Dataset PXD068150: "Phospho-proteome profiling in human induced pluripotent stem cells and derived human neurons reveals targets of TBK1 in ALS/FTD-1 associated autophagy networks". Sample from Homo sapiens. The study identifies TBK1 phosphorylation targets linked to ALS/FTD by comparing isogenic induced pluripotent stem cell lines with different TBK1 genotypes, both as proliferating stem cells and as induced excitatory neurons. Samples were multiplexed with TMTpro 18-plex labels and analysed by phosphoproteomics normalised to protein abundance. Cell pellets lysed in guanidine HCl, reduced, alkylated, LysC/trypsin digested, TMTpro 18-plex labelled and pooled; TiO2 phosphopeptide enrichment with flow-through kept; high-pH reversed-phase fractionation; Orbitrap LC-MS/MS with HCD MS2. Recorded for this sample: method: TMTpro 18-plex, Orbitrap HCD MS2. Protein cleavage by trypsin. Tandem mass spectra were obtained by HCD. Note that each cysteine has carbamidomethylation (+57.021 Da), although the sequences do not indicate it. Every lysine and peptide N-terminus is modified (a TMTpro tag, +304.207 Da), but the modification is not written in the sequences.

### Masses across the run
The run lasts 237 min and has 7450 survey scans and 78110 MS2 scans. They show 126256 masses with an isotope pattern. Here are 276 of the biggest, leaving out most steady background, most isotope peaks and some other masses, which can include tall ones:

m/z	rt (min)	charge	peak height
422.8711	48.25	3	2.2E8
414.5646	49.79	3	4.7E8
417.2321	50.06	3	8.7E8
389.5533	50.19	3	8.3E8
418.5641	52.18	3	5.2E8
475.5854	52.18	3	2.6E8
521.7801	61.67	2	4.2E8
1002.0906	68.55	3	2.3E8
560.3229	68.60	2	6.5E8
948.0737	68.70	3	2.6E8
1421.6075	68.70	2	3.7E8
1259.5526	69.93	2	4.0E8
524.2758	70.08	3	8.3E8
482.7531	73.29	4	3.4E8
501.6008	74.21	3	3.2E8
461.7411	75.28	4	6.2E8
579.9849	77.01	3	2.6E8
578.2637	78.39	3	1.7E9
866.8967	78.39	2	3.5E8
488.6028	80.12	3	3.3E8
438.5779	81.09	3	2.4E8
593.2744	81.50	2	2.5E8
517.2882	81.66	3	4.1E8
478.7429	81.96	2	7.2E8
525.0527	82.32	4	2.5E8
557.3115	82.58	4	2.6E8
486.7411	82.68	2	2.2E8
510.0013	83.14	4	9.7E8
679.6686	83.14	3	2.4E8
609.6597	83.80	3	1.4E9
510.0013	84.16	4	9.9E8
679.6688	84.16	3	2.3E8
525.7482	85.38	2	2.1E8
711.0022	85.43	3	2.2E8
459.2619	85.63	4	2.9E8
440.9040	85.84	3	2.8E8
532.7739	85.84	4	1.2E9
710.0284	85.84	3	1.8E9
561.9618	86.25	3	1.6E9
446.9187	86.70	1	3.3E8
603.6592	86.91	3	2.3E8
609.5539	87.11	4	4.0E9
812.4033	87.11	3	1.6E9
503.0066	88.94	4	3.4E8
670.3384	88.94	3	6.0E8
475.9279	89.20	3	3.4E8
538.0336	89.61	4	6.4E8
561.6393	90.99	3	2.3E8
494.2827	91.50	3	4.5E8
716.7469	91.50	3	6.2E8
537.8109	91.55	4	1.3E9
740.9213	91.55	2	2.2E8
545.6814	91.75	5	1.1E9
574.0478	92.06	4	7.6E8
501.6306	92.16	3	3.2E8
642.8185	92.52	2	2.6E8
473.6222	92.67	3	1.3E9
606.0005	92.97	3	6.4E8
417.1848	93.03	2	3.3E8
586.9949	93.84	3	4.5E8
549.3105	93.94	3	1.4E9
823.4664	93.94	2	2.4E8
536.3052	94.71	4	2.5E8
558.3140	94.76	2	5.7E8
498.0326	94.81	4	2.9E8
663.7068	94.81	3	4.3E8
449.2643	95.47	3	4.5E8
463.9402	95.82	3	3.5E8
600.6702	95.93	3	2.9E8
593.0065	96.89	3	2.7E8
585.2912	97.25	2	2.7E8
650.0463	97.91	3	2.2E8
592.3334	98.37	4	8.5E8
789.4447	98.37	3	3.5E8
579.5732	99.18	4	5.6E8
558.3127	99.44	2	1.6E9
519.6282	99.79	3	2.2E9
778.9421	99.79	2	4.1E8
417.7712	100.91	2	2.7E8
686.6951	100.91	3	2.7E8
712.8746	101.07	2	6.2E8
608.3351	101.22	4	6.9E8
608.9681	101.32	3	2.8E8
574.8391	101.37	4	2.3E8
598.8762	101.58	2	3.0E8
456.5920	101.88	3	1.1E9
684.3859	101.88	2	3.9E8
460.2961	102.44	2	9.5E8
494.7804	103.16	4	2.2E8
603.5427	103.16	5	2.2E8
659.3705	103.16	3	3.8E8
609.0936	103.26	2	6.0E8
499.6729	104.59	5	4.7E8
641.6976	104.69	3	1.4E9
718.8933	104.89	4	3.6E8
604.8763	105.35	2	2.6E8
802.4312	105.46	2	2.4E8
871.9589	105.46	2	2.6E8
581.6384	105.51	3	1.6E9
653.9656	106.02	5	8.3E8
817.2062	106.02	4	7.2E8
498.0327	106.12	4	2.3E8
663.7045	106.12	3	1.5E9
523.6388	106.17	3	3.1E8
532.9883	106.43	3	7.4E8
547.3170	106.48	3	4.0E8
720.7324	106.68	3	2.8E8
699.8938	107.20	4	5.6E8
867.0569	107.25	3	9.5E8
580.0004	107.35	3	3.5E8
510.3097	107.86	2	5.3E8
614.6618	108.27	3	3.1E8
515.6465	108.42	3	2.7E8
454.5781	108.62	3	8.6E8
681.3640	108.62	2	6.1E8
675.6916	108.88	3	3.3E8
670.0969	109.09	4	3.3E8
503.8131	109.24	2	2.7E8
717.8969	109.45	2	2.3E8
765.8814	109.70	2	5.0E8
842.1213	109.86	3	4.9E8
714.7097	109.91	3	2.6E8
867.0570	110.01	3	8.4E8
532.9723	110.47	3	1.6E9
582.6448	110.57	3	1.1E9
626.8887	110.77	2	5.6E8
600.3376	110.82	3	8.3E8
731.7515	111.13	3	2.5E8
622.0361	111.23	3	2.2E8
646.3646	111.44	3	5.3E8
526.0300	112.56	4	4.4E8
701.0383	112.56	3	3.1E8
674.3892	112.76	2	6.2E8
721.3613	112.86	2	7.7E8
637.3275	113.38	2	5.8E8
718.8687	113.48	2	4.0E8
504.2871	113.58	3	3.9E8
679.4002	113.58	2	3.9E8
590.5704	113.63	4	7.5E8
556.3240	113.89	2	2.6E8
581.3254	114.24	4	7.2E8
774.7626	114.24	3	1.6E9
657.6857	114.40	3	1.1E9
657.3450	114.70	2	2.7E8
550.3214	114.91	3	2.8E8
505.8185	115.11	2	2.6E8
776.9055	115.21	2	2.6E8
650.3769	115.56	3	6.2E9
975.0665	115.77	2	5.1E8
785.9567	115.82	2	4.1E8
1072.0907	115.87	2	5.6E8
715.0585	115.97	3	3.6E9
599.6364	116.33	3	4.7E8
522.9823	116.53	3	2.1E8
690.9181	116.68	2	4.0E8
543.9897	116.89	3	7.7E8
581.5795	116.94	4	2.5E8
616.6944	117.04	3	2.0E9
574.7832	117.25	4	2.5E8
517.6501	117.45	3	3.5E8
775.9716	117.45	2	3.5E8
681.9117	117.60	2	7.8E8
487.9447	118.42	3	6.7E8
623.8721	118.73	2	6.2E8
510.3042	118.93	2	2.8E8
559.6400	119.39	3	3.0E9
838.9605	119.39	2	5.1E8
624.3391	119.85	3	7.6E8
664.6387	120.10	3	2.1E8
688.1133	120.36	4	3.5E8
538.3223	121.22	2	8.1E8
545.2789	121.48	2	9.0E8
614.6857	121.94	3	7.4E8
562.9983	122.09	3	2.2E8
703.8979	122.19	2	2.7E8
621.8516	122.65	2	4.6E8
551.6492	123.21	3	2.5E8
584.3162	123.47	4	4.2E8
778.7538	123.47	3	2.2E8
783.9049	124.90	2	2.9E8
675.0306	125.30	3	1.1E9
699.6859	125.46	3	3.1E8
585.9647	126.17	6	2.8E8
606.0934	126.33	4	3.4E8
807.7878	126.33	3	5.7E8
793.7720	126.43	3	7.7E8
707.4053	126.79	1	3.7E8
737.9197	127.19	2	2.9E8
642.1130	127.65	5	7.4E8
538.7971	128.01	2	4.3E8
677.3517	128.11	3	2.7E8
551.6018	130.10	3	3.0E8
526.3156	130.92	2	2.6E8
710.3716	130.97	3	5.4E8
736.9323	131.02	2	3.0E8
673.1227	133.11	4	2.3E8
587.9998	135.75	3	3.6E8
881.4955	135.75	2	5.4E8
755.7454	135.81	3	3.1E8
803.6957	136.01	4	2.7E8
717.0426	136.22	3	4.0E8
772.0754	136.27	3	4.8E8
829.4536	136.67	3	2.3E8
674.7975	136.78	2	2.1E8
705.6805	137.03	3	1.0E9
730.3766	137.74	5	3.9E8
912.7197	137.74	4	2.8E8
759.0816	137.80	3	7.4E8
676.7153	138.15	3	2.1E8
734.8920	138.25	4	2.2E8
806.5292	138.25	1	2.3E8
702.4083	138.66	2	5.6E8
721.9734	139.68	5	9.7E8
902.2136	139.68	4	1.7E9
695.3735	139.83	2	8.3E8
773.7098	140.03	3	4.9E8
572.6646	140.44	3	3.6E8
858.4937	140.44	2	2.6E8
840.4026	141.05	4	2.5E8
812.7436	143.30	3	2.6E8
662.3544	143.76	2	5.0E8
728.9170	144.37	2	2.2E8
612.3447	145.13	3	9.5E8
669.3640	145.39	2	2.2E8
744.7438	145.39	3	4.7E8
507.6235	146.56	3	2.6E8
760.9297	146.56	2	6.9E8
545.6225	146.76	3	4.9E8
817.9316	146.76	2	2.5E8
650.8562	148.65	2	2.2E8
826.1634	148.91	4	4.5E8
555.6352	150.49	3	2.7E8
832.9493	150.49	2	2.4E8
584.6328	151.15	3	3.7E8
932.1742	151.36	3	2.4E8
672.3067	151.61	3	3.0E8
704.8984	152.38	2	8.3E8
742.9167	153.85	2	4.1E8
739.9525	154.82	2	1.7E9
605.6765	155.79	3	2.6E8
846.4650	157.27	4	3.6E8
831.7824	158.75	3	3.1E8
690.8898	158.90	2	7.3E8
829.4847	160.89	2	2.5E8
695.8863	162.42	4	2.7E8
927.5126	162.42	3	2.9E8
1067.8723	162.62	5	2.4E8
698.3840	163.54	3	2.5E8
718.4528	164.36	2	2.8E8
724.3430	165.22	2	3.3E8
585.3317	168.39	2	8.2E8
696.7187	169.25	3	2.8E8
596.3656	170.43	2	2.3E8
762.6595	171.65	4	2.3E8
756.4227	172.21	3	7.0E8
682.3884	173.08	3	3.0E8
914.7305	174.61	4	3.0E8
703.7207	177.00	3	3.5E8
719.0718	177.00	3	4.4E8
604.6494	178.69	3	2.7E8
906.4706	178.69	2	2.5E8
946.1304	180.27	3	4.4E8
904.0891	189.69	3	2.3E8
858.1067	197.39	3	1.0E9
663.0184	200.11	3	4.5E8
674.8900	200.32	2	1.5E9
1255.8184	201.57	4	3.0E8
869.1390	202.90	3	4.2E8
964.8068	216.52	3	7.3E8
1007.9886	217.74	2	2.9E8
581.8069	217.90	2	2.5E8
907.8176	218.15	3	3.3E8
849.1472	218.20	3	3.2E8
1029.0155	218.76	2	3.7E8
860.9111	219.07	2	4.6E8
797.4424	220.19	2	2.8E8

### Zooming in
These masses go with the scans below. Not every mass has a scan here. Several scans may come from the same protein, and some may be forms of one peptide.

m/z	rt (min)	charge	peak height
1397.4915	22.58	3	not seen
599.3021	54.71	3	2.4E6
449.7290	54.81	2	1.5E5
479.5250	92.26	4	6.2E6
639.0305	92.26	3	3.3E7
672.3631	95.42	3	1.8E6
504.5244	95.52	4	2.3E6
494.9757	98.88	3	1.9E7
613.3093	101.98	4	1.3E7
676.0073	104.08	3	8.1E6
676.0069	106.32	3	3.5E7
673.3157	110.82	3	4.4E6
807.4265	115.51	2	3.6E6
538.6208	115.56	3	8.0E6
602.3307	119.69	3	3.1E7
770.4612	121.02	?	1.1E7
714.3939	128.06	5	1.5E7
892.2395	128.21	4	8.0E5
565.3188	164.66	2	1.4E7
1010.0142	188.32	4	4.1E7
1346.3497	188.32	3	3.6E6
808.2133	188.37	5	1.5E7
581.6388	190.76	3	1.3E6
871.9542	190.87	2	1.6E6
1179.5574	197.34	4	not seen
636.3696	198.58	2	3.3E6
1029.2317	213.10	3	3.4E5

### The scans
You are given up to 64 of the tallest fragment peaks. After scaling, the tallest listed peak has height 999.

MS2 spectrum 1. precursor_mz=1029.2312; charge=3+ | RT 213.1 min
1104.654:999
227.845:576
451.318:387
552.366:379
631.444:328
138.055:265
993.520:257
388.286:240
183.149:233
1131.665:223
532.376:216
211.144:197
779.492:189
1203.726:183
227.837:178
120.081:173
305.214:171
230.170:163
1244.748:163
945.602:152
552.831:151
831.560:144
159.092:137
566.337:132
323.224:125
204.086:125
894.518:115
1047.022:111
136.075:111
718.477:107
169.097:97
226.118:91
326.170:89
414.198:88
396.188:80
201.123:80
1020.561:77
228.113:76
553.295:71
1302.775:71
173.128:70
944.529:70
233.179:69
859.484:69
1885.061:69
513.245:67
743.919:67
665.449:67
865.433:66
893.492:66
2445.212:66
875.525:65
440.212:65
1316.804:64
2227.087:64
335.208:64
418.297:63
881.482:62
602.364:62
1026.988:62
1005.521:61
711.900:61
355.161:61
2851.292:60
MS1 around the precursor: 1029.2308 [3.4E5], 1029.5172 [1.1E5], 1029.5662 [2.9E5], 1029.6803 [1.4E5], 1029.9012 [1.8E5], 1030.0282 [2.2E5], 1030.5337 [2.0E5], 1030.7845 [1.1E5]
Explained peaks: none
What it could be: unidentified

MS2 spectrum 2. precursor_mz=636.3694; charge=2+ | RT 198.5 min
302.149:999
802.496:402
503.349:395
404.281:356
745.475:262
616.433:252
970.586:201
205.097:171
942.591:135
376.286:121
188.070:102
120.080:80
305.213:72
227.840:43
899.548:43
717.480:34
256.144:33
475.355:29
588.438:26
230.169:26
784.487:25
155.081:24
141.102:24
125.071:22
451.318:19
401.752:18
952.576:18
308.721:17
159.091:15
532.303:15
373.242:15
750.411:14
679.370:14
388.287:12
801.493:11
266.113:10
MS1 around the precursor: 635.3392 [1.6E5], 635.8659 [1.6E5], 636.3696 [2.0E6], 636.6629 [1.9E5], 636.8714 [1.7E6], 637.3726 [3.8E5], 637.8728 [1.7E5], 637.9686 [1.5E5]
Explained peaks: 205.097 is y1 +W | 302.149 is y2 +P | 404.281 is b1 +V | 503.349 is b2 +V | 616.433 is b3 +L | 745.475 is b4 +E | 802.496 is b5 +G | 899.548 is b6 +P | 970.586 is b7 +A | 784.487 is b5-H2O | 952.576 is b7-H2O | 376.286 is a1 | 475.355 is a2 | 588.438 is a3 | 717.480 is a4 | 942.591 is a7 | 155.081 is int(GP) | 159.091 is imm. W | 305.213 is tag ion
What it could be:
  VVLEGPAPW (prob. 0.99)
From: PDZ and LIM domain protein 7 (PDLIM7, Q9NR12)

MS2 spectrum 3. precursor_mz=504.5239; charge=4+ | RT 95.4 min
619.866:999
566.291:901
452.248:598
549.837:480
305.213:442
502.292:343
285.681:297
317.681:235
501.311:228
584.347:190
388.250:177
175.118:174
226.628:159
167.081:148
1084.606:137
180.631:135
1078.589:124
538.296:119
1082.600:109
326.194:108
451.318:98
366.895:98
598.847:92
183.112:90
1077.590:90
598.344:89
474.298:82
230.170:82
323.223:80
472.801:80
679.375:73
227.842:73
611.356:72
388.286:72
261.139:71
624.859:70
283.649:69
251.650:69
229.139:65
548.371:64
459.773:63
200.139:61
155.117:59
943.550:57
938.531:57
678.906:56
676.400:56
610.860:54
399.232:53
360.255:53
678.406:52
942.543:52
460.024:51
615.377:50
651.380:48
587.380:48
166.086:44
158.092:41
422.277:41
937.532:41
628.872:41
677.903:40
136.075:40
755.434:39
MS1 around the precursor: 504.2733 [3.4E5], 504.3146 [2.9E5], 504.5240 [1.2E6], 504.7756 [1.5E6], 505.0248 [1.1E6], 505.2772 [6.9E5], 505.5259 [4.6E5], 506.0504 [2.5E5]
Explained peaks: 175.118 is y1 +R | 422.277 is y4^2 +VHK | 472.801 is y5^2 +T | 501.311 is y6^2 +G | 549.837 is y7^2 +P | 366.895 is y7^3 | 452.248 is b1 +M(+15.99) | 566.291 is b2 +N | 679.375 is b3 +I | 158.092 is y1-NH3 | 584.347 is y8-H3PO4^2 | 619.866 is y9-H3PO4^2 | 502.292 is b2-CH4SO | 615.377 is b3-CH4SO | 538.296 is a2 | 651.380 is a3 | 305.213 is tag ion
What it could be:
  M(+15.99)NIAS(+79.97)PGTVHKR (prob. 0.99)
From: SNF-related serine/threonine-protein kinase (SNRK, Q9NRH2)

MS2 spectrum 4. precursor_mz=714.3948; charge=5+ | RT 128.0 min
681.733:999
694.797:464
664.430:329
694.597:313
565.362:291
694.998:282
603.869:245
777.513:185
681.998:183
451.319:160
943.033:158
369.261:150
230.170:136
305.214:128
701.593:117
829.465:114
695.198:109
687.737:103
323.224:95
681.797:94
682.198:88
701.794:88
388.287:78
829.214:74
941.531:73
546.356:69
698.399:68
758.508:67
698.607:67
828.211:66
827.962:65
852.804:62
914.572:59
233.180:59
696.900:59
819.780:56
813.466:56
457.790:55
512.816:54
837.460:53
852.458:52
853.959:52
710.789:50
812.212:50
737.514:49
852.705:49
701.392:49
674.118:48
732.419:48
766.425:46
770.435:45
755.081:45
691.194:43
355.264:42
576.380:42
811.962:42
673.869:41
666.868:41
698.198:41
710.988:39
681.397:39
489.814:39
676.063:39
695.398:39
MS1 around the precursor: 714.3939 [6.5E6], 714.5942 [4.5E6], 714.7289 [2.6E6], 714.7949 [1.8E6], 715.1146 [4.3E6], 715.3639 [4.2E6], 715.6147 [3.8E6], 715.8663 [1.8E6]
Explained peaks: 451.319 is y1 +K | 565.362 is y2 +N | 664.430 is y3 +V | 777.513 is y4 +L | 914.572 is y5 +H | 457.790 is y5^2 | 737.514 is b1 +K | 369.261 is b1^2 | 489.814 is b4^2 +PSG | 546.356 is b5^2 +L | 603.869 is b6^2 +N(+0.98) | 696.900 is b8^2 +GE | 732.419 is b9^2 +A | 694.597 is prec-H3PO4^5 | 701.392 is prec-CH4SO^5 | 710.789 is prec-NH3^5 | 305.214 is tag ion | 694.797 is prec-H3PO4^5 M+1 | 694.998 is prec-H3PO4^5 M+2 | 695.198 is prec-H3PO4^5 M+3 | 701.593 is prec-CH4SO^5 M+1 | 701.794 is prec-CH4SO^5 M+2 | 710.988 is prec-NH3^5 M+1
What it could be:
  KPSGLN(+0.98)GEAS(+79.97)KSQEM(+15.99)VHLVNK picked at isotope +1 (prob. 0.90)
From: CD44 antigen (CD44, P16070)

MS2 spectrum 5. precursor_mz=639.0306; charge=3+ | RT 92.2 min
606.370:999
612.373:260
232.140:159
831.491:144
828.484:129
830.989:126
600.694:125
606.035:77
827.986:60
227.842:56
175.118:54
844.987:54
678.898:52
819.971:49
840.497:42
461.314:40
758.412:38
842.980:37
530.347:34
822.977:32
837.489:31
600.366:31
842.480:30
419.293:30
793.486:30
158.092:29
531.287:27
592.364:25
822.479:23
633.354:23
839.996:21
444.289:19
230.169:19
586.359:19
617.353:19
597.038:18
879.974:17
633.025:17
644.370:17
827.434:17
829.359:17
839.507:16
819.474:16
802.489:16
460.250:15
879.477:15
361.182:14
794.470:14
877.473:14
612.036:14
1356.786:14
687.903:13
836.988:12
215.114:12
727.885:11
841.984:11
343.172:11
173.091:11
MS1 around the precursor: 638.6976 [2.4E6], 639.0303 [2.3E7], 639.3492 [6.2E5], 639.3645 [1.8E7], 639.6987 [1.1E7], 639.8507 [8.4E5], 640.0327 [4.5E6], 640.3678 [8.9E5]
Explained peaks: 175.118 is y1 +R | 232.140 is y2 +G | 361.182 is y3 +E | 460.250 is y4 +V | 531.287 is y5 +A | 644.370 is y6 +I | 758.412 is y7 +N | 727.885 is y10^2 +PKS(+79.97) | 461.314 is b1 +R | 842.480 is b9^2 | 158.092 is y1-NH3 | 215.114 is y2-NH3 | 343.172 is y3-H2O | 827.434 is y8-H3PO4 | 1356.786 is y10-H3PO4 | 678.898 is y10-H3PO4^2 | 530.347 is b4-H3PO4^2 | 793.486 is b9-H3PO4^2 | 606.370 is prec-H3PO4^3 | 633.025 is prec-H2O^3 | 633.354 is prec-NH3^3 | 842.980 is b9^2 M+1
What it could be:
  RPKS(+79.97)NIAVEGR (prob. 0.99)
From: DENN domain-containing protein 1A (DENND1A, Q8TEH3)

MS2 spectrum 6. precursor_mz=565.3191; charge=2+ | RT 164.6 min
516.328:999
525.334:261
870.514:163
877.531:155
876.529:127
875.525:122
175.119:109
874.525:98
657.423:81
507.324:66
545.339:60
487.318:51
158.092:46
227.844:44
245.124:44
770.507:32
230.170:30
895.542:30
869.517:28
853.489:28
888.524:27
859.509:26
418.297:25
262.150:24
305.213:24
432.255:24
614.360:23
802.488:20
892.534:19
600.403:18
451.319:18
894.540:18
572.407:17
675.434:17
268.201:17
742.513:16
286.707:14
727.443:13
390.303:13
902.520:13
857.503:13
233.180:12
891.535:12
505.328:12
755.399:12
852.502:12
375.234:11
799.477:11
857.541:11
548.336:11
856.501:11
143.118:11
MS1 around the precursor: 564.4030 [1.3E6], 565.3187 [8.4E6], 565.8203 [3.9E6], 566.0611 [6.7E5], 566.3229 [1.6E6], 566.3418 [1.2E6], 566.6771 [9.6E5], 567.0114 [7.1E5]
Explained peaks: 175.119 is y1 +R | 262.150 is y2 +S | 375.234 is y3 +L | 432.255 is y4 +G | 545.339 is y5 +L | 418.297 is b1 +L | 755.399 is b4 +S(+79.97)LG | 158.092 is y1-NH3 | 245.124 is y2-NH3 | 614.360 is y6-H3PO4 | 487.318 is b2-H3PO4 | 600.403 is b3-H3PO4 | 657.423 is b4-H3PO4 | 770.507 is b5-H3PO4 | 857.541 is b6-H3PO4 | 390.303 is a1 | 516.328 is prec-H3PO4^2 | 305.213 is tag ion
What it could be:
  LS(+79.97)LGLSR (prob. 0.50)
  IS(+79.97)LGISR (prob. 0.50)
These differ only by I and L, which have the same mass.
From: PDZ and LIM domain protein 7 (PDLIM7, Q9NR12) (or a close relative)

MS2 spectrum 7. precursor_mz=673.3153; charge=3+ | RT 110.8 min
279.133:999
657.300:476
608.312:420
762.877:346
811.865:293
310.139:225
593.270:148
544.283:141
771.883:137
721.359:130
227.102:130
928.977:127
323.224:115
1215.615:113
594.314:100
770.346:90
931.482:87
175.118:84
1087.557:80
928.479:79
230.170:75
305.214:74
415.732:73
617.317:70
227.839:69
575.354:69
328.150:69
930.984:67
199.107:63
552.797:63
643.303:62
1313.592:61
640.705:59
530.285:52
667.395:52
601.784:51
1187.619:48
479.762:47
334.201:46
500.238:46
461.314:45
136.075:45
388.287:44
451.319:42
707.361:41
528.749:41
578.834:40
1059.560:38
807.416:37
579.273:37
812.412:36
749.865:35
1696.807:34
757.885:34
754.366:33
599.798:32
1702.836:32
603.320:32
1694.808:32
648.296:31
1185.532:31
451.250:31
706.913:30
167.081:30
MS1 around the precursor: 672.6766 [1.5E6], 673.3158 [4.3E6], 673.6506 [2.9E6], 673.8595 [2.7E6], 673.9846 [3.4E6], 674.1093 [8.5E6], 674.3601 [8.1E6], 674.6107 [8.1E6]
Explained peaks: 279.133 is y2 +PY | 461.314 is b1 +R | 500.238 is b5^2 | 528.749 is b6^2 +G | 1185.532 is b7 +E | 593.270 is b7^2 | 1313.592 is b8 +Q | 657.300 is b8^2 | 770.346 is b10^2 +PE | 667.395 is b3-H3PO4 | 334.201 is b3-H3PO4^2 | 415.732 is b4-H3PO4^2 | 451.250 is b5-H3PO4^2 | 479.762 is b6-H3PO4^2 | 1087.557 is b7-H3PO4 | 544.283 is b7-H3PO4^2 | 1215.615 is b8-H3PO4 | 608.312 is b8-H3PO4^2 | 648.296 is b8-H2O^2 | 721.359 is b10-H3PO4^2 | 771.883 is b11-H3PO4^2 | 811.865 is b11-H2O^2 | 199.107 is int(PE-CO) | 227.102 is int(PE) | 310.139 is int(PET-H2O) | 328.150 is int(PET) | 136.075 is imm. Y | 305.214 is tag ion
What it could be:
  RHS(+79.97)YAGEQPETVPY (prob. 0.99)
From: Protein FAM83B (FAM83B, Q5T0W9)

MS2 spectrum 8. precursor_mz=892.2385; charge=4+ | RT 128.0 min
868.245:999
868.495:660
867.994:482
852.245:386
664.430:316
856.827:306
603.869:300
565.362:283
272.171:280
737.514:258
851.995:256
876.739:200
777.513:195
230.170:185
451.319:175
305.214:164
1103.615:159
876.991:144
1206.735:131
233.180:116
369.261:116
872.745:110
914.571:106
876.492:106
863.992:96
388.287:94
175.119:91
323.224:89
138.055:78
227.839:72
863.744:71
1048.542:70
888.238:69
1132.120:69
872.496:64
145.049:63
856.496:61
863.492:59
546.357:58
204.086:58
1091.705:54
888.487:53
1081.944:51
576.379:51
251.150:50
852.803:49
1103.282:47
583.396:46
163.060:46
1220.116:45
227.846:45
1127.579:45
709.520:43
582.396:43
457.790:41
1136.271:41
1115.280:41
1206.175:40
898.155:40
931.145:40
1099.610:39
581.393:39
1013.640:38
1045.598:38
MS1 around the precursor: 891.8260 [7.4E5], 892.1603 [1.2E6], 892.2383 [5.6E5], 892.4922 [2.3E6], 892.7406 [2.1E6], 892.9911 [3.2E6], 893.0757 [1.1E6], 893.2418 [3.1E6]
Explained peaks: 451.319 is y1 +K | 565.362 is y2 +N | 664.430 is y3 +V | 777.513 is y4 +L | 914.571 is y5 +H | 457.790 is y5^2 | 1013.640 is y6 +V | 737.514 is b1 +K | 369.261 is b1^2 | 1091.705 is b5 | 546.357 is b5^2 | 1103.615 is y14-H3PO4^2 | 1132.120 is y15-H3PO4^2 | 709.520 is a1 | 305.214 is tag ion
What it could be:
  KPSGLNGEASKS(+79.97)QEM(+15.99)VHLVNK (prob. 0.50)
  KPSGLNGEAS(+79.97)KSQEM(+15.99)VHLVNK (prob. 0.40)
Too few site-determining ions to place the modification firmly.
From: CD44 antigen (CD44, P16070)

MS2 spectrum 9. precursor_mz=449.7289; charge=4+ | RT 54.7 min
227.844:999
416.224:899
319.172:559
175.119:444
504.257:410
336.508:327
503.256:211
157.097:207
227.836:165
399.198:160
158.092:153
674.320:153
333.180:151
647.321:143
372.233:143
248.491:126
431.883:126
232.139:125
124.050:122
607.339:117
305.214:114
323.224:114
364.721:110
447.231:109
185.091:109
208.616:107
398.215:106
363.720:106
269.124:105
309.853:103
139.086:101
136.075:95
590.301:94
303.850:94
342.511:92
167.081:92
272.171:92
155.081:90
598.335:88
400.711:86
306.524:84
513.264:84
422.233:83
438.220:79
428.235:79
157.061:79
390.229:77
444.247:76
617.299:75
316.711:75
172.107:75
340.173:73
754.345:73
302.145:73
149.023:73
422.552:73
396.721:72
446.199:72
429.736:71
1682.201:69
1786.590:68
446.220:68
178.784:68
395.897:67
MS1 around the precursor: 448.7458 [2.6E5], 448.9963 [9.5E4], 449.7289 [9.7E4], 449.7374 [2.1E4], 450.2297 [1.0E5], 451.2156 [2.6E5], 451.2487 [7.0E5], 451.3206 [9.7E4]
Explained peaks: 175.119 is y1 +R | 232.139 is y2 +G | 319.172 is y3 +S | 416.224 is y4 +P | 208.616 is y4^2 | 503.256 is y5 +S | 617.299 is y6 +N | 674.320 is y7 +G | 513.264 is b6^2 | 342.511 is b6^3 | 590.301 is b8^2 +PG | 647.321 is b9^2 +N | 431.883 is b9^3 | 158.092 is y1-NH3 | 302.145 is y3-NH3 | 398.215 is y4-H2O | 399.198 is y4-NH3 | 754.345 is y8-NH3 | 372.233 is b4-H3PO4^2 | 504.257 is b6-H2O^2 | 598.335 is b9-H3PO4^2 | 155.081 is int(PG) | 157.097 is int(PS-CO) | 167.081 is int(PS-H2O) | 185.091 is int(PS) | 269.124 is int(PGN) | 305.214 is tag ion
What it could be:
  GRRS(+79.97)PSPGNSPSGR (prob. 0.95)
From: Mitogen-activated protein kinase kinase kinase 1 (MAP3K1, Q13233)

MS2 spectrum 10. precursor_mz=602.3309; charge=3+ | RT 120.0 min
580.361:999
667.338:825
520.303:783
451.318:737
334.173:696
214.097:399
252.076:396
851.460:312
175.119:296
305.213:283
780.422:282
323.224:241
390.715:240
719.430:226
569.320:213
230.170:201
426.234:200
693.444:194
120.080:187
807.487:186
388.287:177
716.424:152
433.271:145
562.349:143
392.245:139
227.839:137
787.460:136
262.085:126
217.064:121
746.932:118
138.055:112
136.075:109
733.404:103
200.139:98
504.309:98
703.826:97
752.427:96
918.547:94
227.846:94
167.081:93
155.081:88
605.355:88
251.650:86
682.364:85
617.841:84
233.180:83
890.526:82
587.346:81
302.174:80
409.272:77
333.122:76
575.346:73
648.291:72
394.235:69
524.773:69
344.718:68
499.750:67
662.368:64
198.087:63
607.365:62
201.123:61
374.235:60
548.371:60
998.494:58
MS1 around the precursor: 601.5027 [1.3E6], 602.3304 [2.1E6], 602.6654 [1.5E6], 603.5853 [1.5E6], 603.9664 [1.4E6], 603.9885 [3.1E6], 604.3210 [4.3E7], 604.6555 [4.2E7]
Explained peaks: 451.318 is y1 +K | 580.361 is y2 +E | 693.444 is y3 +I | 807.487 is y4 +N | 392.245 is b1 +S | 520.303 is b2 +Q | 667.338 is b3 +M(+15.99) | 780.422 is b4 +L | 851.460 is b5 +A | 998.494 is b6 +M(+15.99) | 562.349 is y2-H2O | 890.526 is y5-CH4SO | 716.424 is b4-CH4SO | 787.460 is b5-CH4SO | 752.427 is a4 | 333.122 is int(AM(+15.99)N) | 305.213 is tag ion
What it could be:
  SQM(+15.99)LAM(+15.99)NIEK (prob. 0.99)
From: Eukaryotic translation initiation factor 3 subunit E (EIF3E, P60228)

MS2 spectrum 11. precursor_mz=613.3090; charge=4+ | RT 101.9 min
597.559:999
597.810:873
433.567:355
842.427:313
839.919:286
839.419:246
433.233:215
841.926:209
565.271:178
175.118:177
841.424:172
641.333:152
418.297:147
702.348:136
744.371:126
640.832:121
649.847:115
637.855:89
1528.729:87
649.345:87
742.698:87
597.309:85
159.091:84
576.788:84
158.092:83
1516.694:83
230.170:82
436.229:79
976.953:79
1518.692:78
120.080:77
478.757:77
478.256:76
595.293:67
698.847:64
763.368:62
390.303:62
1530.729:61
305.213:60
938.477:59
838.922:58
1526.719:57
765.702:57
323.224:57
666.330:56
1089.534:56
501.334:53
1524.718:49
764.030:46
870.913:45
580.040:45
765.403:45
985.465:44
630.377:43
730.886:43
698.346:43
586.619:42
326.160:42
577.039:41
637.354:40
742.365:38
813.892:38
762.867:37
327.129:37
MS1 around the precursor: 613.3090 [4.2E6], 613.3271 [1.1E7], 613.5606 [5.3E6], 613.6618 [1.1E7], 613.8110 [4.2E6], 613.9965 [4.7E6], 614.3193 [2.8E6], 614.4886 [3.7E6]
Explained peaks: 175.118 is y1 +R | 702.348 is y7 | 478.256 is y9^2 +PR | 649.345 is y11^2 +WR | 433.233 is y11^3 | 418.297 is b1 +L | 158.092 is y1-NH3 | 841.424 is y8-NH3 | 938.477 is y9-NH3 | 640.832 is y11-NH3^2 | 698.346 is y12-NH3^2 | 1524.718 is y13-NH3 | 762.867 is y13-NH3^2 | 501.334 is b2-CH4SO | 630.377 is b3-CH4SO | 1089.534 is b7-CH4SO | 390.303 is a1 | 597.309 is prec-CH4SO^4 | 159.091 is imm. W | 305.213 is tag ion | 478.757 is y9^2 M+1 | 641.333 is y11-NH3^2 M+1 | 649.847 is y11^2 M+1 | 698.847 is y12-NH3^2 M+1 | 763.368 is y13-NH3^2 M+1
What it could be:
  LM(+15.99)ENTEDWRPRPGTGQSR (prob. 0.70)
  another sequence or form (prob. 0.30)
From: PDZ and LIM domain protein 7 (PDLIM7, Q9NR12), if the peptide is right

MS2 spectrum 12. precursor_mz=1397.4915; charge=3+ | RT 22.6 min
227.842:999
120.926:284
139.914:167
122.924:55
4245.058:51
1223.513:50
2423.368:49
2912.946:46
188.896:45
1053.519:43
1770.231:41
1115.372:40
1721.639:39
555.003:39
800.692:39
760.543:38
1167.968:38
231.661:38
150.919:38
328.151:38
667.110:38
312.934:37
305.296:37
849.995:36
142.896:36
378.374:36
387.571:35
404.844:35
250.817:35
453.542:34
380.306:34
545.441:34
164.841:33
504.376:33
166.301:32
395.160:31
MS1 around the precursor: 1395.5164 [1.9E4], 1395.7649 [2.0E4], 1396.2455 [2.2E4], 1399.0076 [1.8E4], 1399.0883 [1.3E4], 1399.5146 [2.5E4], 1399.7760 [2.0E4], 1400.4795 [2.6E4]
Explained peaks: none
What it could be: unknown

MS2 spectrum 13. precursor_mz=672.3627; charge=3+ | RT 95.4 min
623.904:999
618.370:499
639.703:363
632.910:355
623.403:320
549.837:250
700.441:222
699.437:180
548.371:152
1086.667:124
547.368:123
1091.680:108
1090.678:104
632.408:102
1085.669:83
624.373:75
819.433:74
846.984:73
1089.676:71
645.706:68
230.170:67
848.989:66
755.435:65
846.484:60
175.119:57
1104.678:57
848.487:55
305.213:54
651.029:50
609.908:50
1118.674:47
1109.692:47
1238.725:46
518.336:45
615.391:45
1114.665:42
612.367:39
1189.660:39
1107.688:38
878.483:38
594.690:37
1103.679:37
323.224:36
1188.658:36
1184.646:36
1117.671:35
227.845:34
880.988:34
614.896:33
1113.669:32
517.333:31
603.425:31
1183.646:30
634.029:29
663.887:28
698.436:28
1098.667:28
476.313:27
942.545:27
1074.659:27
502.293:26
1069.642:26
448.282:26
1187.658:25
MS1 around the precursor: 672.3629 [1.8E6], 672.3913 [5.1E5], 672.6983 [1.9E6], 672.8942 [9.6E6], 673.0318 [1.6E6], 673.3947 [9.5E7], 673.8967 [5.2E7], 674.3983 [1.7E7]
Explained peaks: 175.119 is y1 +R | 1098.667 is y7 | 549.837 is y7^2 | 1238.725 is y9-H3PO4 | 502.293 is b2-CH4SO | 819.433 is b5-H3PO4 | 639.703 is prec-H3PO4^3 | 651.029 is prec-CH4SO^3 | 305.213 is tag ion
What it could be:
  M(+15.99)NIAS(+79.97)PGTVHKR (prob. 0.90)
From: SNF-related serine/threonine-protein kinase (SNRK, Q9NRH2)

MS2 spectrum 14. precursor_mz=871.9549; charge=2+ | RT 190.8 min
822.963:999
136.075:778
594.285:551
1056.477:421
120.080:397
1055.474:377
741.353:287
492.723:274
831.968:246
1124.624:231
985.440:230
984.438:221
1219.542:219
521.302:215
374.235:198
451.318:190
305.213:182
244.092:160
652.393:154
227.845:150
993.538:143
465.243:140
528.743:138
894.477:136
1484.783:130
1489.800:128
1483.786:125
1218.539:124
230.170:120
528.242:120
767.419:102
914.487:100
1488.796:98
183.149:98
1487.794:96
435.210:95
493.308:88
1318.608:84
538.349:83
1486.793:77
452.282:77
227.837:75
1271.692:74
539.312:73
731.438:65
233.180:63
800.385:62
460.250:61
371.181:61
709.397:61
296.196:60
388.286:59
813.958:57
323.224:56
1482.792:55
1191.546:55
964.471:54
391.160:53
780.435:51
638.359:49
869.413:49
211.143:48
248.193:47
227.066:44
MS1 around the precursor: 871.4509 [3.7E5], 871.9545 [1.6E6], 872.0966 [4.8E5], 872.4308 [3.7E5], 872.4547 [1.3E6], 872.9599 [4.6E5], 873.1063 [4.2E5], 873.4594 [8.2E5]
Explained peaks: 451.318 is y1 +K | 538.349 is y2 +S | 652.393 is y3 +N | 767.419 is y4 +D | 914.487 is y5 +F | 1124.624 is y7 +PL | 1271.692 is y8 +F | 521.302 is b2-H3PO4 | 731.438 is b4-H3PO4 | 993.538 is b6-H3PO4 | 822.963 is prec-H3PO4^2 | 120.080 is imm. F | 305.213 is tag ion
What it could be:
  S(+79.97)FPLFDNSK (prob. 0.99)
From: Protein FAM83B (FAM83B, Q5T0W9)

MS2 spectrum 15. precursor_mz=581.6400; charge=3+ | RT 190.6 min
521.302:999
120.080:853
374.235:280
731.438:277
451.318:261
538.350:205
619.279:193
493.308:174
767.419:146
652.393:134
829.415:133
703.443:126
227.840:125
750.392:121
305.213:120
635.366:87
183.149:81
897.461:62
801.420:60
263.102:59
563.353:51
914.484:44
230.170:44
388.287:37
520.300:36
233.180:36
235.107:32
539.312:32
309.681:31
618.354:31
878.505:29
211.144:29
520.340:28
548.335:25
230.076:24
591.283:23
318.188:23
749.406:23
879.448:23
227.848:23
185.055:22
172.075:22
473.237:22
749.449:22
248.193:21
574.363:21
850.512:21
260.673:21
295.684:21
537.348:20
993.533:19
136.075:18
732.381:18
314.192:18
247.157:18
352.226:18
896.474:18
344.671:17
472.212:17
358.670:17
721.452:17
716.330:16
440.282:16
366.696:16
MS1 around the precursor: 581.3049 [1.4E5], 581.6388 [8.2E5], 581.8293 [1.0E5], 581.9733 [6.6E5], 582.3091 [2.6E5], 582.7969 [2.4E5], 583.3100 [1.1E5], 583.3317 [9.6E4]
The same neutral mass as scan 14, in a different charge state and at about the same time. The peaks in common include that scan's y1, y2, y3, y4 and y5.
Explained peaks: 451.318 is y1 +K | 538.350 is y2 +S | 652.393 is y3 +N | 767.419 is y4 +D | 914.484 is y5 +F | 472.212 is b1 +S(+79.97) | 619.279 is b2 +F | 716.330 is b3 +P | 829.415 is b4 +L | 520.340 is y2-H2O | 260.673 is y2-H2O^2 | 635.366 is y3-NH3 | 318.188 is y3-NH3^2 | 749.406 is y4-H2O | 750.392 is y4-NH3 | 896.474 is y5-H2O | 897.461 is y5-NH3 | 521.302 is b2-H3PO4 | 618.354 is b3-H3PO4 | 731.438 is b4-H3PO4 | 878.505 is b5-H3PO4 | 993.533 is b6-H3PO4 | 591.283 is a2 | 801.420 is a4 | 183.149 is int(PL-CO) | 211.144 is int(PL) | 230.076 is int(DN) | 235.107 is int(FD-CO) | 263.102 is int(FD) | 473.237 is int(PLFD) | 120.080 is imm. F | 305.213 is tag ion
What it could be:
  S(+79.97)FPLFDNSK (prob. 0.99)
From: Protein FAM83B (FAM83B, Q5T0W9)

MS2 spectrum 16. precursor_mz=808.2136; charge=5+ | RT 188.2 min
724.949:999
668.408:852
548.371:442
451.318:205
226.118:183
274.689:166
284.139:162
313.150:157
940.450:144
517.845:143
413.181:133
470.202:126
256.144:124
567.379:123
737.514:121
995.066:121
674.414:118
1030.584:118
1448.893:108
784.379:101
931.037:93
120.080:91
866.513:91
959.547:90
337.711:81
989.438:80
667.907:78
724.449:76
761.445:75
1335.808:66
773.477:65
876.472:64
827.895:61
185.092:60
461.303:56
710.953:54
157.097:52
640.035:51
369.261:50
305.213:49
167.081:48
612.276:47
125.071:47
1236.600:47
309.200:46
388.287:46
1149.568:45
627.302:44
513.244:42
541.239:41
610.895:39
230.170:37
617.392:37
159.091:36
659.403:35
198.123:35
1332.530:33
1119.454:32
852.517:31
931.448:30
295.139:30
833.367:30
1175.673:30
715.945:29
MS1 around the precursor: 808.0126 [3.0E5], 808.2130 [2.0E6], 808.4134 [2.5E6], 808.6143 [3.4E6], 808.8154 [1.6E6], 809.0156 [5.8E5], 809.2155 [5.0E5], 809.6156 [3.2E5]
Explained peaks: 451.318 is y1 +K | 548.371 is y2 +P | 274.689 is y2^2 | 833.367 is y13^2 | 989.438 is y16^2 +PQS | 737.514 is b1 +K | 369.261 is b1^2 | 461.303 is b3^2 +PS | 517.845 is b4^2 +L | 567.379 is b5^2 +V | 610.895 is b6^2 +S | 1335.808 is b7 +D | 668.408 is b7^2 | 1448.893 is b8 +L | 724.949 is b8^2 | 773.477 is b9^2 +P | 866.513 is b10^2 +W | 931.037 is b11^2 +E | 959.547 is b12^2 +G | 995.066 is b13^2 +A | 1030.584 is b14^2 +A | 617.392 is y3-H3PO4 | 309.200 is y3-H3PO4^2 | 674.414 is y4-H3PO4 | 337.711 is y4-H3PO4^2 | 761.445 is y5-H3PO4 | 876.472 is y6-H3PO4 | 1149.568 is y9-H3PO4 | 1236.600 is y10-H3PO4 | 784.379 is y13-H3PO4^2 | 827.895 is y14-H3PO4^2 | 940.450 is y16-H3PO4^2 | 659.403 is b7-H2O^2 | 715.945 is b8-H2O^2 | 157.097 is int(PS-CO) | 167.081 is int(PS-H2O) | 185.092 is int(PS) | 198.123 is int(PQ-CO) | 226.118 is int(PQ) | 256.144 is int(PW-CO) | 284.139 is int(PW) | 295.139 is int(PQS-H2O) | 313.150 is int(PQS) | 413.181 is int(PWE) | 470.202 is int(PWEG) | 541.239 is int(PWEGA) | 612.276 is int(PWEGAA) | 120.080 is imm. F | 159.091 is imm. W | 305.213 is tag ion
What it could be:
  KPSLVSDLPWEGAAPQSPSFSGSEDSGS(+79.97)PK (prob. 0.99)
From: Beta-2-syntrophin (SNTB2, Q13425)

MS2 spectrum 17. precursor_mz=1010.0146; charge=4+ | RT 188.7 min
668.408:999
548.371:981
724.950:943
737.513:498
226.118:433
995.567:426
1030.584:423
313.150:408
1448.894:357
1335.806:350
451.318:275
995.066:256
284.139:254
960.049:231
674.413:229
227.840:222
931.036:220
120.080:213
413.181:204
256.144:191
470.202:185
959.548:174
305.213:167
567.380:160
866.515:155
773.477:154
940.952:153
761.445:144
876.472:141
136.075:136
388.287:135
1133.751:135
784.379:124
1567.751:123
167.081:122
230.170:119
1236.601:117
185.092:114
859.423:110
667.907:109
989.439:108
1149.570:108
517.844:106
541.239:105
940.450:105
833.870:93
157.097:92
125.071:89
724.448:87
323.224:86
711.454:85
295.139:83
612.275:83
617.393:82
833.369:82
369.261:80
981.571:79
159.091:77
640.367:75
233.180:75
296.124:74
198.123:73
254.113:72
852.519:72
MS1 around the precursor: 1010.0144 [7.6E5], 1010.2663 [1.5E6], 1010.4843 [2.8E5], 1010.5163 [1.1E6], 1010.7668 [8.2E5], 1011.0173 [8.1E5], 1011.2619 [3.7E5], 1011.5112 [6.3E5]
Same neutral mass as scan 16, in a different charge state and at about the same time. Recurring here: scan 16's b11^2, b12^2, b13^2, b14^2, y1, y2, y13^2 and y16^2.
Explained peaks: 451.318 is y1 +K | 548.371 is y2 +P | 859.423 is y5 +SGS(+79.97) | 833.369 is y13^2 | 989.439 is y16^2 +PQS | 737.513 is b1 +K | 369.261 is b1^2 | 517.844 is b4^2 +PSL | 1133.751 is b5 +V | 567.380 is b5^2 | 1335.806 is b7 +SD | 668.408 is b7^2 | 1448.894 is b8 +L | 724.950 is b8^2 | 773.477 is b9^2 +P | 866.515 is b10^2 +W | 931.036 is b11^2 +E | 959.548 is b12^2 +G | 995.066 is b13^2 +A | 1030.584 is b14^2 +A | 617.393 is y3-H3PO4 | 674.413 is y4-H3PO4 | 761.445 is y5-H3PO4 | 876.472 is y6-H3PO4 | 1149.570 is y9-H3PO4 | 1236.601 is y10-H3PO4 | 1567.751 is y13-H3PO4 | 784.379 is y13-H3PO4^2 | 940.450 is y16-H3PO4^2 | 157.097 is int(PS-CO) | 167.081 is int(PS-H2O) | 185.092 is int(PS) | 198.123 is int(PQ-CO) | 226.118 is int(PQ) | 256.144 is int(PW-CO) | 284.139 is int(PW) | 295.139 is int(PQS-H2O) | 313.150 is int(PQS) | 413.181 is int(PWE) | 470.202 is int(PWEG) | 541.239 is int(PWEGA) | 612.275 is int(PWEGAA) | 120.080 is imm. F | 159.091 is imm. W | 305.213 is tag ion | 833.870 is y13^2 M+1 | 940.952 is y16-H3PO4^2 M+1 | 960.049 is b12^2 M+1 | 995.567 is b13^2 M+1
What it could be:
  KPSLVSDLPWEGAAPQSPSFSGSEDSGS(+79.97)PK (prob. 0.98)
From: Beta-2-syntrophin (SNTB2, Q13425)

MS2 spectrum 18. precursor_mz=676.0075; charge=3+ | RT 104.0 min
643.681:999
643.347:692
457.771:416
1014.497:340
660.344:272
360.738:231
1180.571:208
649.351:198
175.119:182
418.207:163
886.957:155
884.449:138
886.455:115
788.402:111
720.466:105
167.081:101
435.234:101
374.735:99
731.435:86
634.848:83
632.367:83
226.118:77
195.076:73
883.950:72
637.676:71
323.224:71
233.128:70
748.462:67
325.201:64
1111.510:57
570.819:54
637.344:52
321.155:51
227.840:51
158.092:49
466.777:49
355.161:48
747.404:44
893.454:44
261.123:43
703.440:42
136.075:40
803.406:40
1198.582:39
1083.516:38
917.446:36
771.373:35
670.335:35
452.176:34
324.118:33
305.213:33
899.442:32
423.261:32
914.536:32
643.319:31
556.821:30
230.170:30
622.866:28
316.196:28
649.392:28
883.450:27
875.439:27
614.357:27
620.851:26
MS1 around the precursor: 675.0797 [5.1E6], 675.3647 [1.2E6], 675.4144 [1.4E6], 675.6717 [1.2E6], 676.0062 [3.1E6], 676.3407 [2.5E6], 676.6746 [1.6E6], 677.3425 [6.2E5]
Explained peaks: 175.119 is y1 +R | 435.234 is y3 +PY | 660.344 is y5 +PQ | 788.402 is y6 +Q | 917.446 is y7 +E | 1014.497 is y8 +P | 649.392 is b3 +RTS | 325.201 is b3^2 | 748.462 is b4 +V | 374.735 is b4^2 | 423.261 is b5^2 +P | 158.092 is y1-NH3 | 321.155 is y2-NH3 | 418.207 is y3-NH3 | 643.319 is y5-NH3 | 771.373 is y6-NH3 | 899.442 is y7-H2O | 1083.516 is y9-H3PO4 | 1180.571 is y10-H3PO4 | 632.367 is b3-NH3 | 316.196 is b3-H2O^2 | 731.435 is b4-NH3 | 914.536 is b6-H3PO4 | 457.771 is b6-H3PO4^2 | 570.819 is b8-H3PO4^2 | 634.848 is b9-H3PO4^2 | 747.404 is b11-H3PO4^2 | 720.466 is a4 | 643.347 is prec-H3PO4^3 | 670.335 is prec-NH3^3 | 226.118 is int(QP) | 233.128 is int(PY-CO) | 261.123 is int(PY) | 355.161 is int(PEQ) | 136.075 is imm. Y | 305.213 is tag ion | 643.681 is prec-H3PO4^3 M+1
What it could be:
  RTSVPS(+79.97)PEQPQPYR (prob. 0.99)
From: DENN domain-containing protein 1A (DENND1A, Q8TEH3)

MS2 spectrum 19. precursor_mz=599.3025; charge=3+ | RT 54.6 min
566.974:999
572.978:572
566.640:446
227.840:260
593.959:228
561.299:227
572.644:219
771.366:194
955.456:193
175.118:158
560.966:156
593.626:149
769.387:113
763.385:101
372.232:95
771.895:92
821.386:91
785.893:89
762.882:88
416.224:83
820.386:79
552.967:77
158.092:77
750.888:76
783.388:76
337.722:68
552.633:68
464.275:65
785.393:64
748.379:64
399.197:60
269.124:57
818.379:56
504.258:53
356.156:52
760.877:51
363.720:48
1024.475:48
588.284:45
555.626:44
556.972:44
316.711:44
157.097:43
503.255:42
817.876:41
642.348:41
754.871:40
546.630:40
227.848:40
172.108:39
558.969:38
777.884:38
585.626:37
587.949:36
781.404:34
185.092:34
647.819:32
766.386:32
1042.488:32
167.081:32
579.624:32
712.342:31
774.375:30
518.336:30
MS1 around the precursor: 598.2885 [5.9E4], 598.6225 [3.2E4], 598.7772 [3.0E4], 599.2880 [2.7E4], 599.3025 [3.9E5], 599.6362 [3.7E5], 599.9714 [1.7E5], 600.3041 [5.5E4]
Same neutral mass as scan 9, at another charge and at about the same time. The peaks in common include scan 9's y1, y4 and y5.
Explained peaks: 175.118 is y1 +R | 416.224 is y4 +PSG | 503.255 is y5 +S | 771.366 is y8 +PGN | 955.456 is y10 +PS | 518.336 is b2 +GR | 337.722 is b3^2 +R | 158.092 is y1-NH3 | 399.197 is y4-NH3 | 1024.475 is y11-H3PO4 | 372.232 is b4-H3PO4^2 | 464.275 is b6-H3PO4^2 | 504.258 is b6-H2O^2 | 566.640 is prec-H3PO4^3 | 593.626 is prec-NH3^3 | 269.124 is int(PGN) | 356.156 is int(SPGN) | 593.959 is prec-NH3^3 M+1
What it could be:
  GRRS(+79.97)PSPGNSPSGR (prob. 0.99)
From: Mitogen-activated protein kinase kinase kinase 1 (MAP3K1, Q13233)

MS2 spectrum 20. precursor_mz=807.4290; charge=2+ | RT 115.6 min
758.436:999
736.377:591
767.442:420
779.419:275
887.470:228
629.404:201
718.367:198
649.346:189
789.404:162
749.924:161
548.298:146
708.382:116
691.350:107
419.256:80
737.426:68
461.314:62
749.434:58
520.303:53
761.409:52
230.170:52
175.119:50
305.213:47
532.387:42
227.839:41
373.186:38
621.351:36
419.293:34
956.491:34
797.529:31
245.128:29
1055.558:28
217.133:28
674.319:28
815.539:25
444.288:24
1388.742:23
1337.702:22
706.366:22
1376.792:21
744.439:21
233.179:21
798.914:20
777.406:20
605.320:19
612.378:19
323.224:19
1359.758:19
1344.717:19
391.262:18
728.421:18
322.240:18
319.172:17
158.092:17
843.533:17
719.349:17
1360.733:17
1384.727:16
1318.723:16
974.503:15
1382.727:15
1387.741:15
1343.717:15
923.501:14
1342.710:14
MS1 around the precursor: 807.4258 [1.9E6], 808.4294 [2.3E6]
Explained peaks: 175.119 is y1 +R | 319.172 is y3 +SG | 691.350 is y6 +PFQ | 887.470 is y8 +PV | 461.314 is b1 +R | 923.501 is b5 | 158.092 is y1-NH3 | 674.319 is y6-NH3 | 956.491 is y9-H3PO4 | 1055.558 is y10-H3PO4 | 629.404 is b3-H3PO4 | 532.387 is a2 | 758.436 is prec-H3PO4^2 | 798.914 is prec-NH3^2 | 373.186 is int(PFQ) | 305.213 is tag ion
What it could be:
  RVS(+79.97)PVPFQSGR (prob. 0.99)
From: Mitogen-activated protein kinase kinase kinase 1 (MAP3K1, Q13233)

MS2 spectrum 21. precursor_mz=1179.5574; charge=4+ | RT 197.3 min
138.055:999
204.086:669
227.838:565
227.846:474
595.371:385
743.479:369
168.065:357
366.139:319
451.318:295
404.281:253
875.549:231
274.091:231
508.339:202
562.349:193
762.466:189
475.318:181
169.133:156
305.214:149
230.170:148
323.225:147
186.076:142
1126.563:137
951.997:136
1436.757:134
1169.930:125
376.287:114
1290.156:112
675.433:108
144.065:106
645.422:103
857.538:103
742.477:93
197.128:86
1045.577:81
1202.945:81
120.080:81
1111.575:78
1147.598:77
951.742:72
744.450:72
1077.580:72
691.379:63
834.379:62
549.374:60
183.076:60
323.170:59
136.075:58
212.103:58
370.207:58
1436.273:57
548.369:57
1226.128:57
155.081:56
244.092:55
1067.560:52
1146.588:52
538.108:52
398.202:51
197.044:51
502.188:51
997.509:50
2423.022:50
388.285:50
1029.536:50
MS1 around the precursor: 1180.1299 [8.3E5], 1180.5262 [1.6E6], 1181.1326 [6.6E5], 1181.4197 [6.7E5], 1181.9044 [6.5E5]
Explained peaks: none
What it could be: unidentified

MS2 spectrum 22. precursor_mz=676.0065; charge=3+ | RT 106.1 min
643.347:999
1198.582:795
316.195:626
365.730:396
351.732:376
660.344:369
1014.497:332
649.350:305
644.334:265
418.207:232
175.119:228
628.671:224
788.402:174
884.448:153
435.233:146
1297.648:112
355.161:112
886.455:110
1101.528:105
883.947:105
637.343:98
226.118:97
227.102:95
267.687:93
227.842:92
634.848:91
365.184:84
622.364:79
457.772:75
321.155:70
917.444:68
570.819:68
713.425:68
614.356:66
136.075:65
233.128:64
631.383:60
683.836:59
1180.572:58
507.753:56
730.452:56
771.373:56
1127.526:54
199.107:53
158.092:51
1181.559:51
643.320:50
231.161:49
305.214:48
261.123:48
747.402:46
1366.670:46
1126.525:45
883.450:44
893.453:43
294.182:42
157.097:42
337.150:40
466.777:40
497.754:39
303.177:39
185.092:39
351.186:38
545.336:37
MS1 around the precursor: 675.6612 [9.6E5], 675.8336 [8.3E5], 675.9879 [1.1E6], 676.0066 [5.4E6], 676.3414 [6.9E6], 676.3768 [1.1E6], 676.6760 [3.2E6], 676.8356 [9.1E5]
The same precursor as scan 18, but 2 min later. A modification may sit on another residue here, which would move the fragments between the two sites. Recurring here: scan 18's y1, y3, y5, y6, y7 and y8.
Explained peaks: 175.119 is y1 +R | 435.233 is y3 +PY | 660.344 is y5 +PQ | 788.402 is y6 +Q | 917.444 is y7 +E | 1014.497 is y8 +P | 507.753 is y8^2 | 1101.528 is y9 +S | 1198.582 is y10 +P | 1297.648 is y11 +V | 231.161 is b1^2 +R | 365.184 is b3^2 +TS(+79.97) | 1366.670 is b9 | 683.836 is b9^2 | 158.092 is y1-NH3 | 321.155 is y2-NH3 | 418.207 is y3-NH3 | 643.320 is y5-NH3 | 771.373 is y6-NH3 | 1180.572 is y10-H2O | 1181.559 is y10-NH3 | 545.336 is b2-NH3 | 631.383 is b3-H3PO4 | 316.195 is b3-H3PO4^2 | 730.452 is b4-H3PO4 | 365.730 is b4-H3PO4^2 | 457.772 is b6-H3PO4^2 | 497.754 is b6-H2O^2 | 570.819 is b8-H3PO4^2 | 634.848 is b9-H3PO4^2 | 747.402 is b11-H3PO4^2 | 643.347 is prec-H3PO4^3 | 157.097 is int(PS-CO) | 185.092 is int(PS) | 199.107 is int(PE-CO) | 226.118 is int(QP) | 227.102 is int(PE) | 233.128 is int(PY-CO) | 261.123 is int(PY) | 337.150 is int(PEQ-H2O) | 355.161 is int(PEQ) | 136.075 is imm. Y | 305.214 is tag ion
What it could be:
  RTS(+79.97)VPSPEQPQPYR (prob. 0.95)
From: DENN domain-containing protein 1A (DENND1A, Q8TEH3)

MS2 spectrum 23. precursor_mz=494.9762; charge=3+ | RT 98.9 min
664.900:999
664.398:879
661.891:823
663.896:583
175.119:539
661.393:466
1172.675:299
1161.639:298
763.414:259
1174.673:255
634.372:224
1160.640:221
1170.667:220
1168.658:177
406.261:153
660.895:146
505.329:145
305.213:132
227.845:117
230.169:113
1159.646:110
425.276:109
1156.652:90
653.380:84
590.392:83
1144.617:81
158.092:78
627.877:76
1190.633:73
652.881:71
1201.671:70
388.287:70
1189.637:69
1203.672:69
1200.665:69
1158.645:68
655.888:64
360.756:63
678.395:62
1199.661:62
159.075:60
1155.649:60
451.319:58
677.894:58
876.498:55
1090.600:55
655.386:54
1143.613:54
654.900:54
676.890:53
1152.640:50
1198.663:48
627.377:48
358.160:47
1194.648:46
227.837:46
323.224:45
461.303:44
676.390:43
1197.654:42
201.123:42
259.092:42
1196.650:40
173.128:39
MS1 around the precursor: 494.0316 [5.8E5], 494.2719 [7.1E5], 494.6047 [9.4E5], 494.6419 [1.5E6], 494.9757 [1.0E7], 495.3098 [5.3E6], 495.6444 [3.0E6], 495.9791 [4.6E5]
Explained peaks: 175.119 is y1 +R | 360.756 is y3^2 +IK | 425.276 is y4^2 +E | 406.261 is b1 +T | 505.329 is b2 +V | 634.372 is b3 +E | 763.414 is b4 +E | 876.498 is b5 +I | 654.900 is b6^2 +K | 158.092 is y1-NH3 | 590.392 is y2-NH3 | 305.213 is tag ion
What it could be:
  TVEEIKR (prob. 0.95)
From: Lysophosphatidylcholine acyltransferase 1 (LPCAT1, Q8NF37)

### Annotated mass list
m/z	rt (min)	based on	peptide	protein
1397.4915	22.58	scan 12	not assigned	-
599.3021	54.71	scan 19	GRRS(+79.97)PSPGNSPSGR	MAP3K1
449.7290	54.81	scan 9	GRRS(+79.97)PSPGNSPSGR	MAP3K1
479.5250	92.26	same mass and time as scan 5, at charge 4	RPKS(+79.97)NIAVEGR	DENND1A
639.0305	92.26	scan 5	RPKS(+79.97)NIAVEGR	DENND1A
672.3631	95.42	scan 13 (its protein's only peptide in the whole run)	M(+15.99)NIAS(+79.97)PGTVHKR	SNRK (rests on one peptide)
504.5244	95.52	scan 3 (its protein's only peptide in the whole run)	M(+15.99)NIAS(+79.97)PGTVHKR	SNRK (rests on one peptide)
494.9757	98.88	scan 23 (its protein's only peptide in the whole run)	TVEEIKR	LPCAT1 (rests on one peptide)
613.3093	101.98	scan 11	LM(+15.99)ENTEDWRPRPGTGQSR (uncertain)	PDLIM7, if the peptide is right
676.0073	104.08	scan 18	RTSVPS(+79.97)PEQPQPYR	DENND1A
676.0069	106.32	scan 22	RTS(+79.97)VPSPEQPQPYR	DENND1A
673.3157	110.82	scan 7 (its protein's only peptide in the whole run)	RHS(+79.97)YAGEQPETVPY	FAM83B (rests on one peptide)
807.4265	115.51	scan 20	RVS(+79.97)PVPFQSGR	MAP3K1
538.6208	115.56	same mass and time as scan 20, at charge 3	RVS(+79.97)PVPFQSGR	MAP3K1
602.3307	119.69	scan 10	SQM(+15.99)LAM(+15.99)NIEK	EIF3E
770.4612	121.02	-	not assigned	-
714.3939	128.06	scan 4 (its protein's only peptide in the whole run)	KPSGLN(+0.98)GEAS(+79.97)KSQEM(+15.99)VHLVNK picked at isotope +1	CD44 (rests on one peptide)
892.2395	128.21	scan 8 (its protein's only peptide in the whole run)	KPSGLNGEASKS(+79.97)QEM(+15.99)VHLVNK (site uncertain)	CD44 (rests on one peptide)
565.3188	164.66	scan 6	LS(+79.97)LGLSR (I or L uncertain)	PDLIM7 (or a close relative)
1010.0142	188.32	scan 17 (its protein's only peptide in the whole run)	KPSLVSDLPWEGAAPQSPSFSGSEDSGS(+79.97)PK	SNTB2 (rests on one peptide)
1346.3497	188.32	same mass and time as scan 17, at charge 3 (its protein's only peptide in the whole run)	KPSLVSDLPWEGAAPQSPSFSGSEDSGS(+79.97)PK	SNTB2 (rests on one peptide)
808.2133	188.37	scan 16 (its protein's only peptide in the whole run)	KPSLVSDLPWEGAAPQSPSFSGSEDSGS(+79.97)PK	SNTB2 (rests on one peptide)
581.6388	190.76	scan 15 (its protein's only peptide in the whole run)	S(+79.97)FPLFDNSK	FAM83B (rests on one peptide)
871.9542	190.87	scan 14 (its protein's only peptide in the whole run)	S(+79.97)FPLFDNSK	FAM83B (rests on one peptide)
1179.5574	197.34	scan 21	not assigned	-
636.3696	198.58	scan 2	VVLEGPAPW	PDLIM7
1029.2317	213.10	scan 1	not assigned	-

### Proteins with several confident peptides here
- Scans 2 and 6: 2 peptides of PDZ and LIM domain protein 7 (PDLIM7, Q9NR12). These scans cover residues 6-14 and 77-83 of its 457 residues. 1 of the peptides could also come from a close relative. Scan 11 may belong here too.
- Scans 5, 18 and 22: 2 peptides of DENN domain-containing protein 1A (DENND1A, Q8TEH3). These scans cover residues 507-531 of its 1009 residues.
- Scans 7, 14 and 15: 2 peptides of Protein FAM83B (FAM83B, Q5T0W9). These scans cover residues 386-399 and 664-672 of its 1011 residues.
- Scans 9, 19 and 20: 2 peptides of Mitogen-activated protein kinase kinase kinase 1 (MAP3K1, Q13233). These scans cover residues 247-260 and 273-283 of its 1512 residues.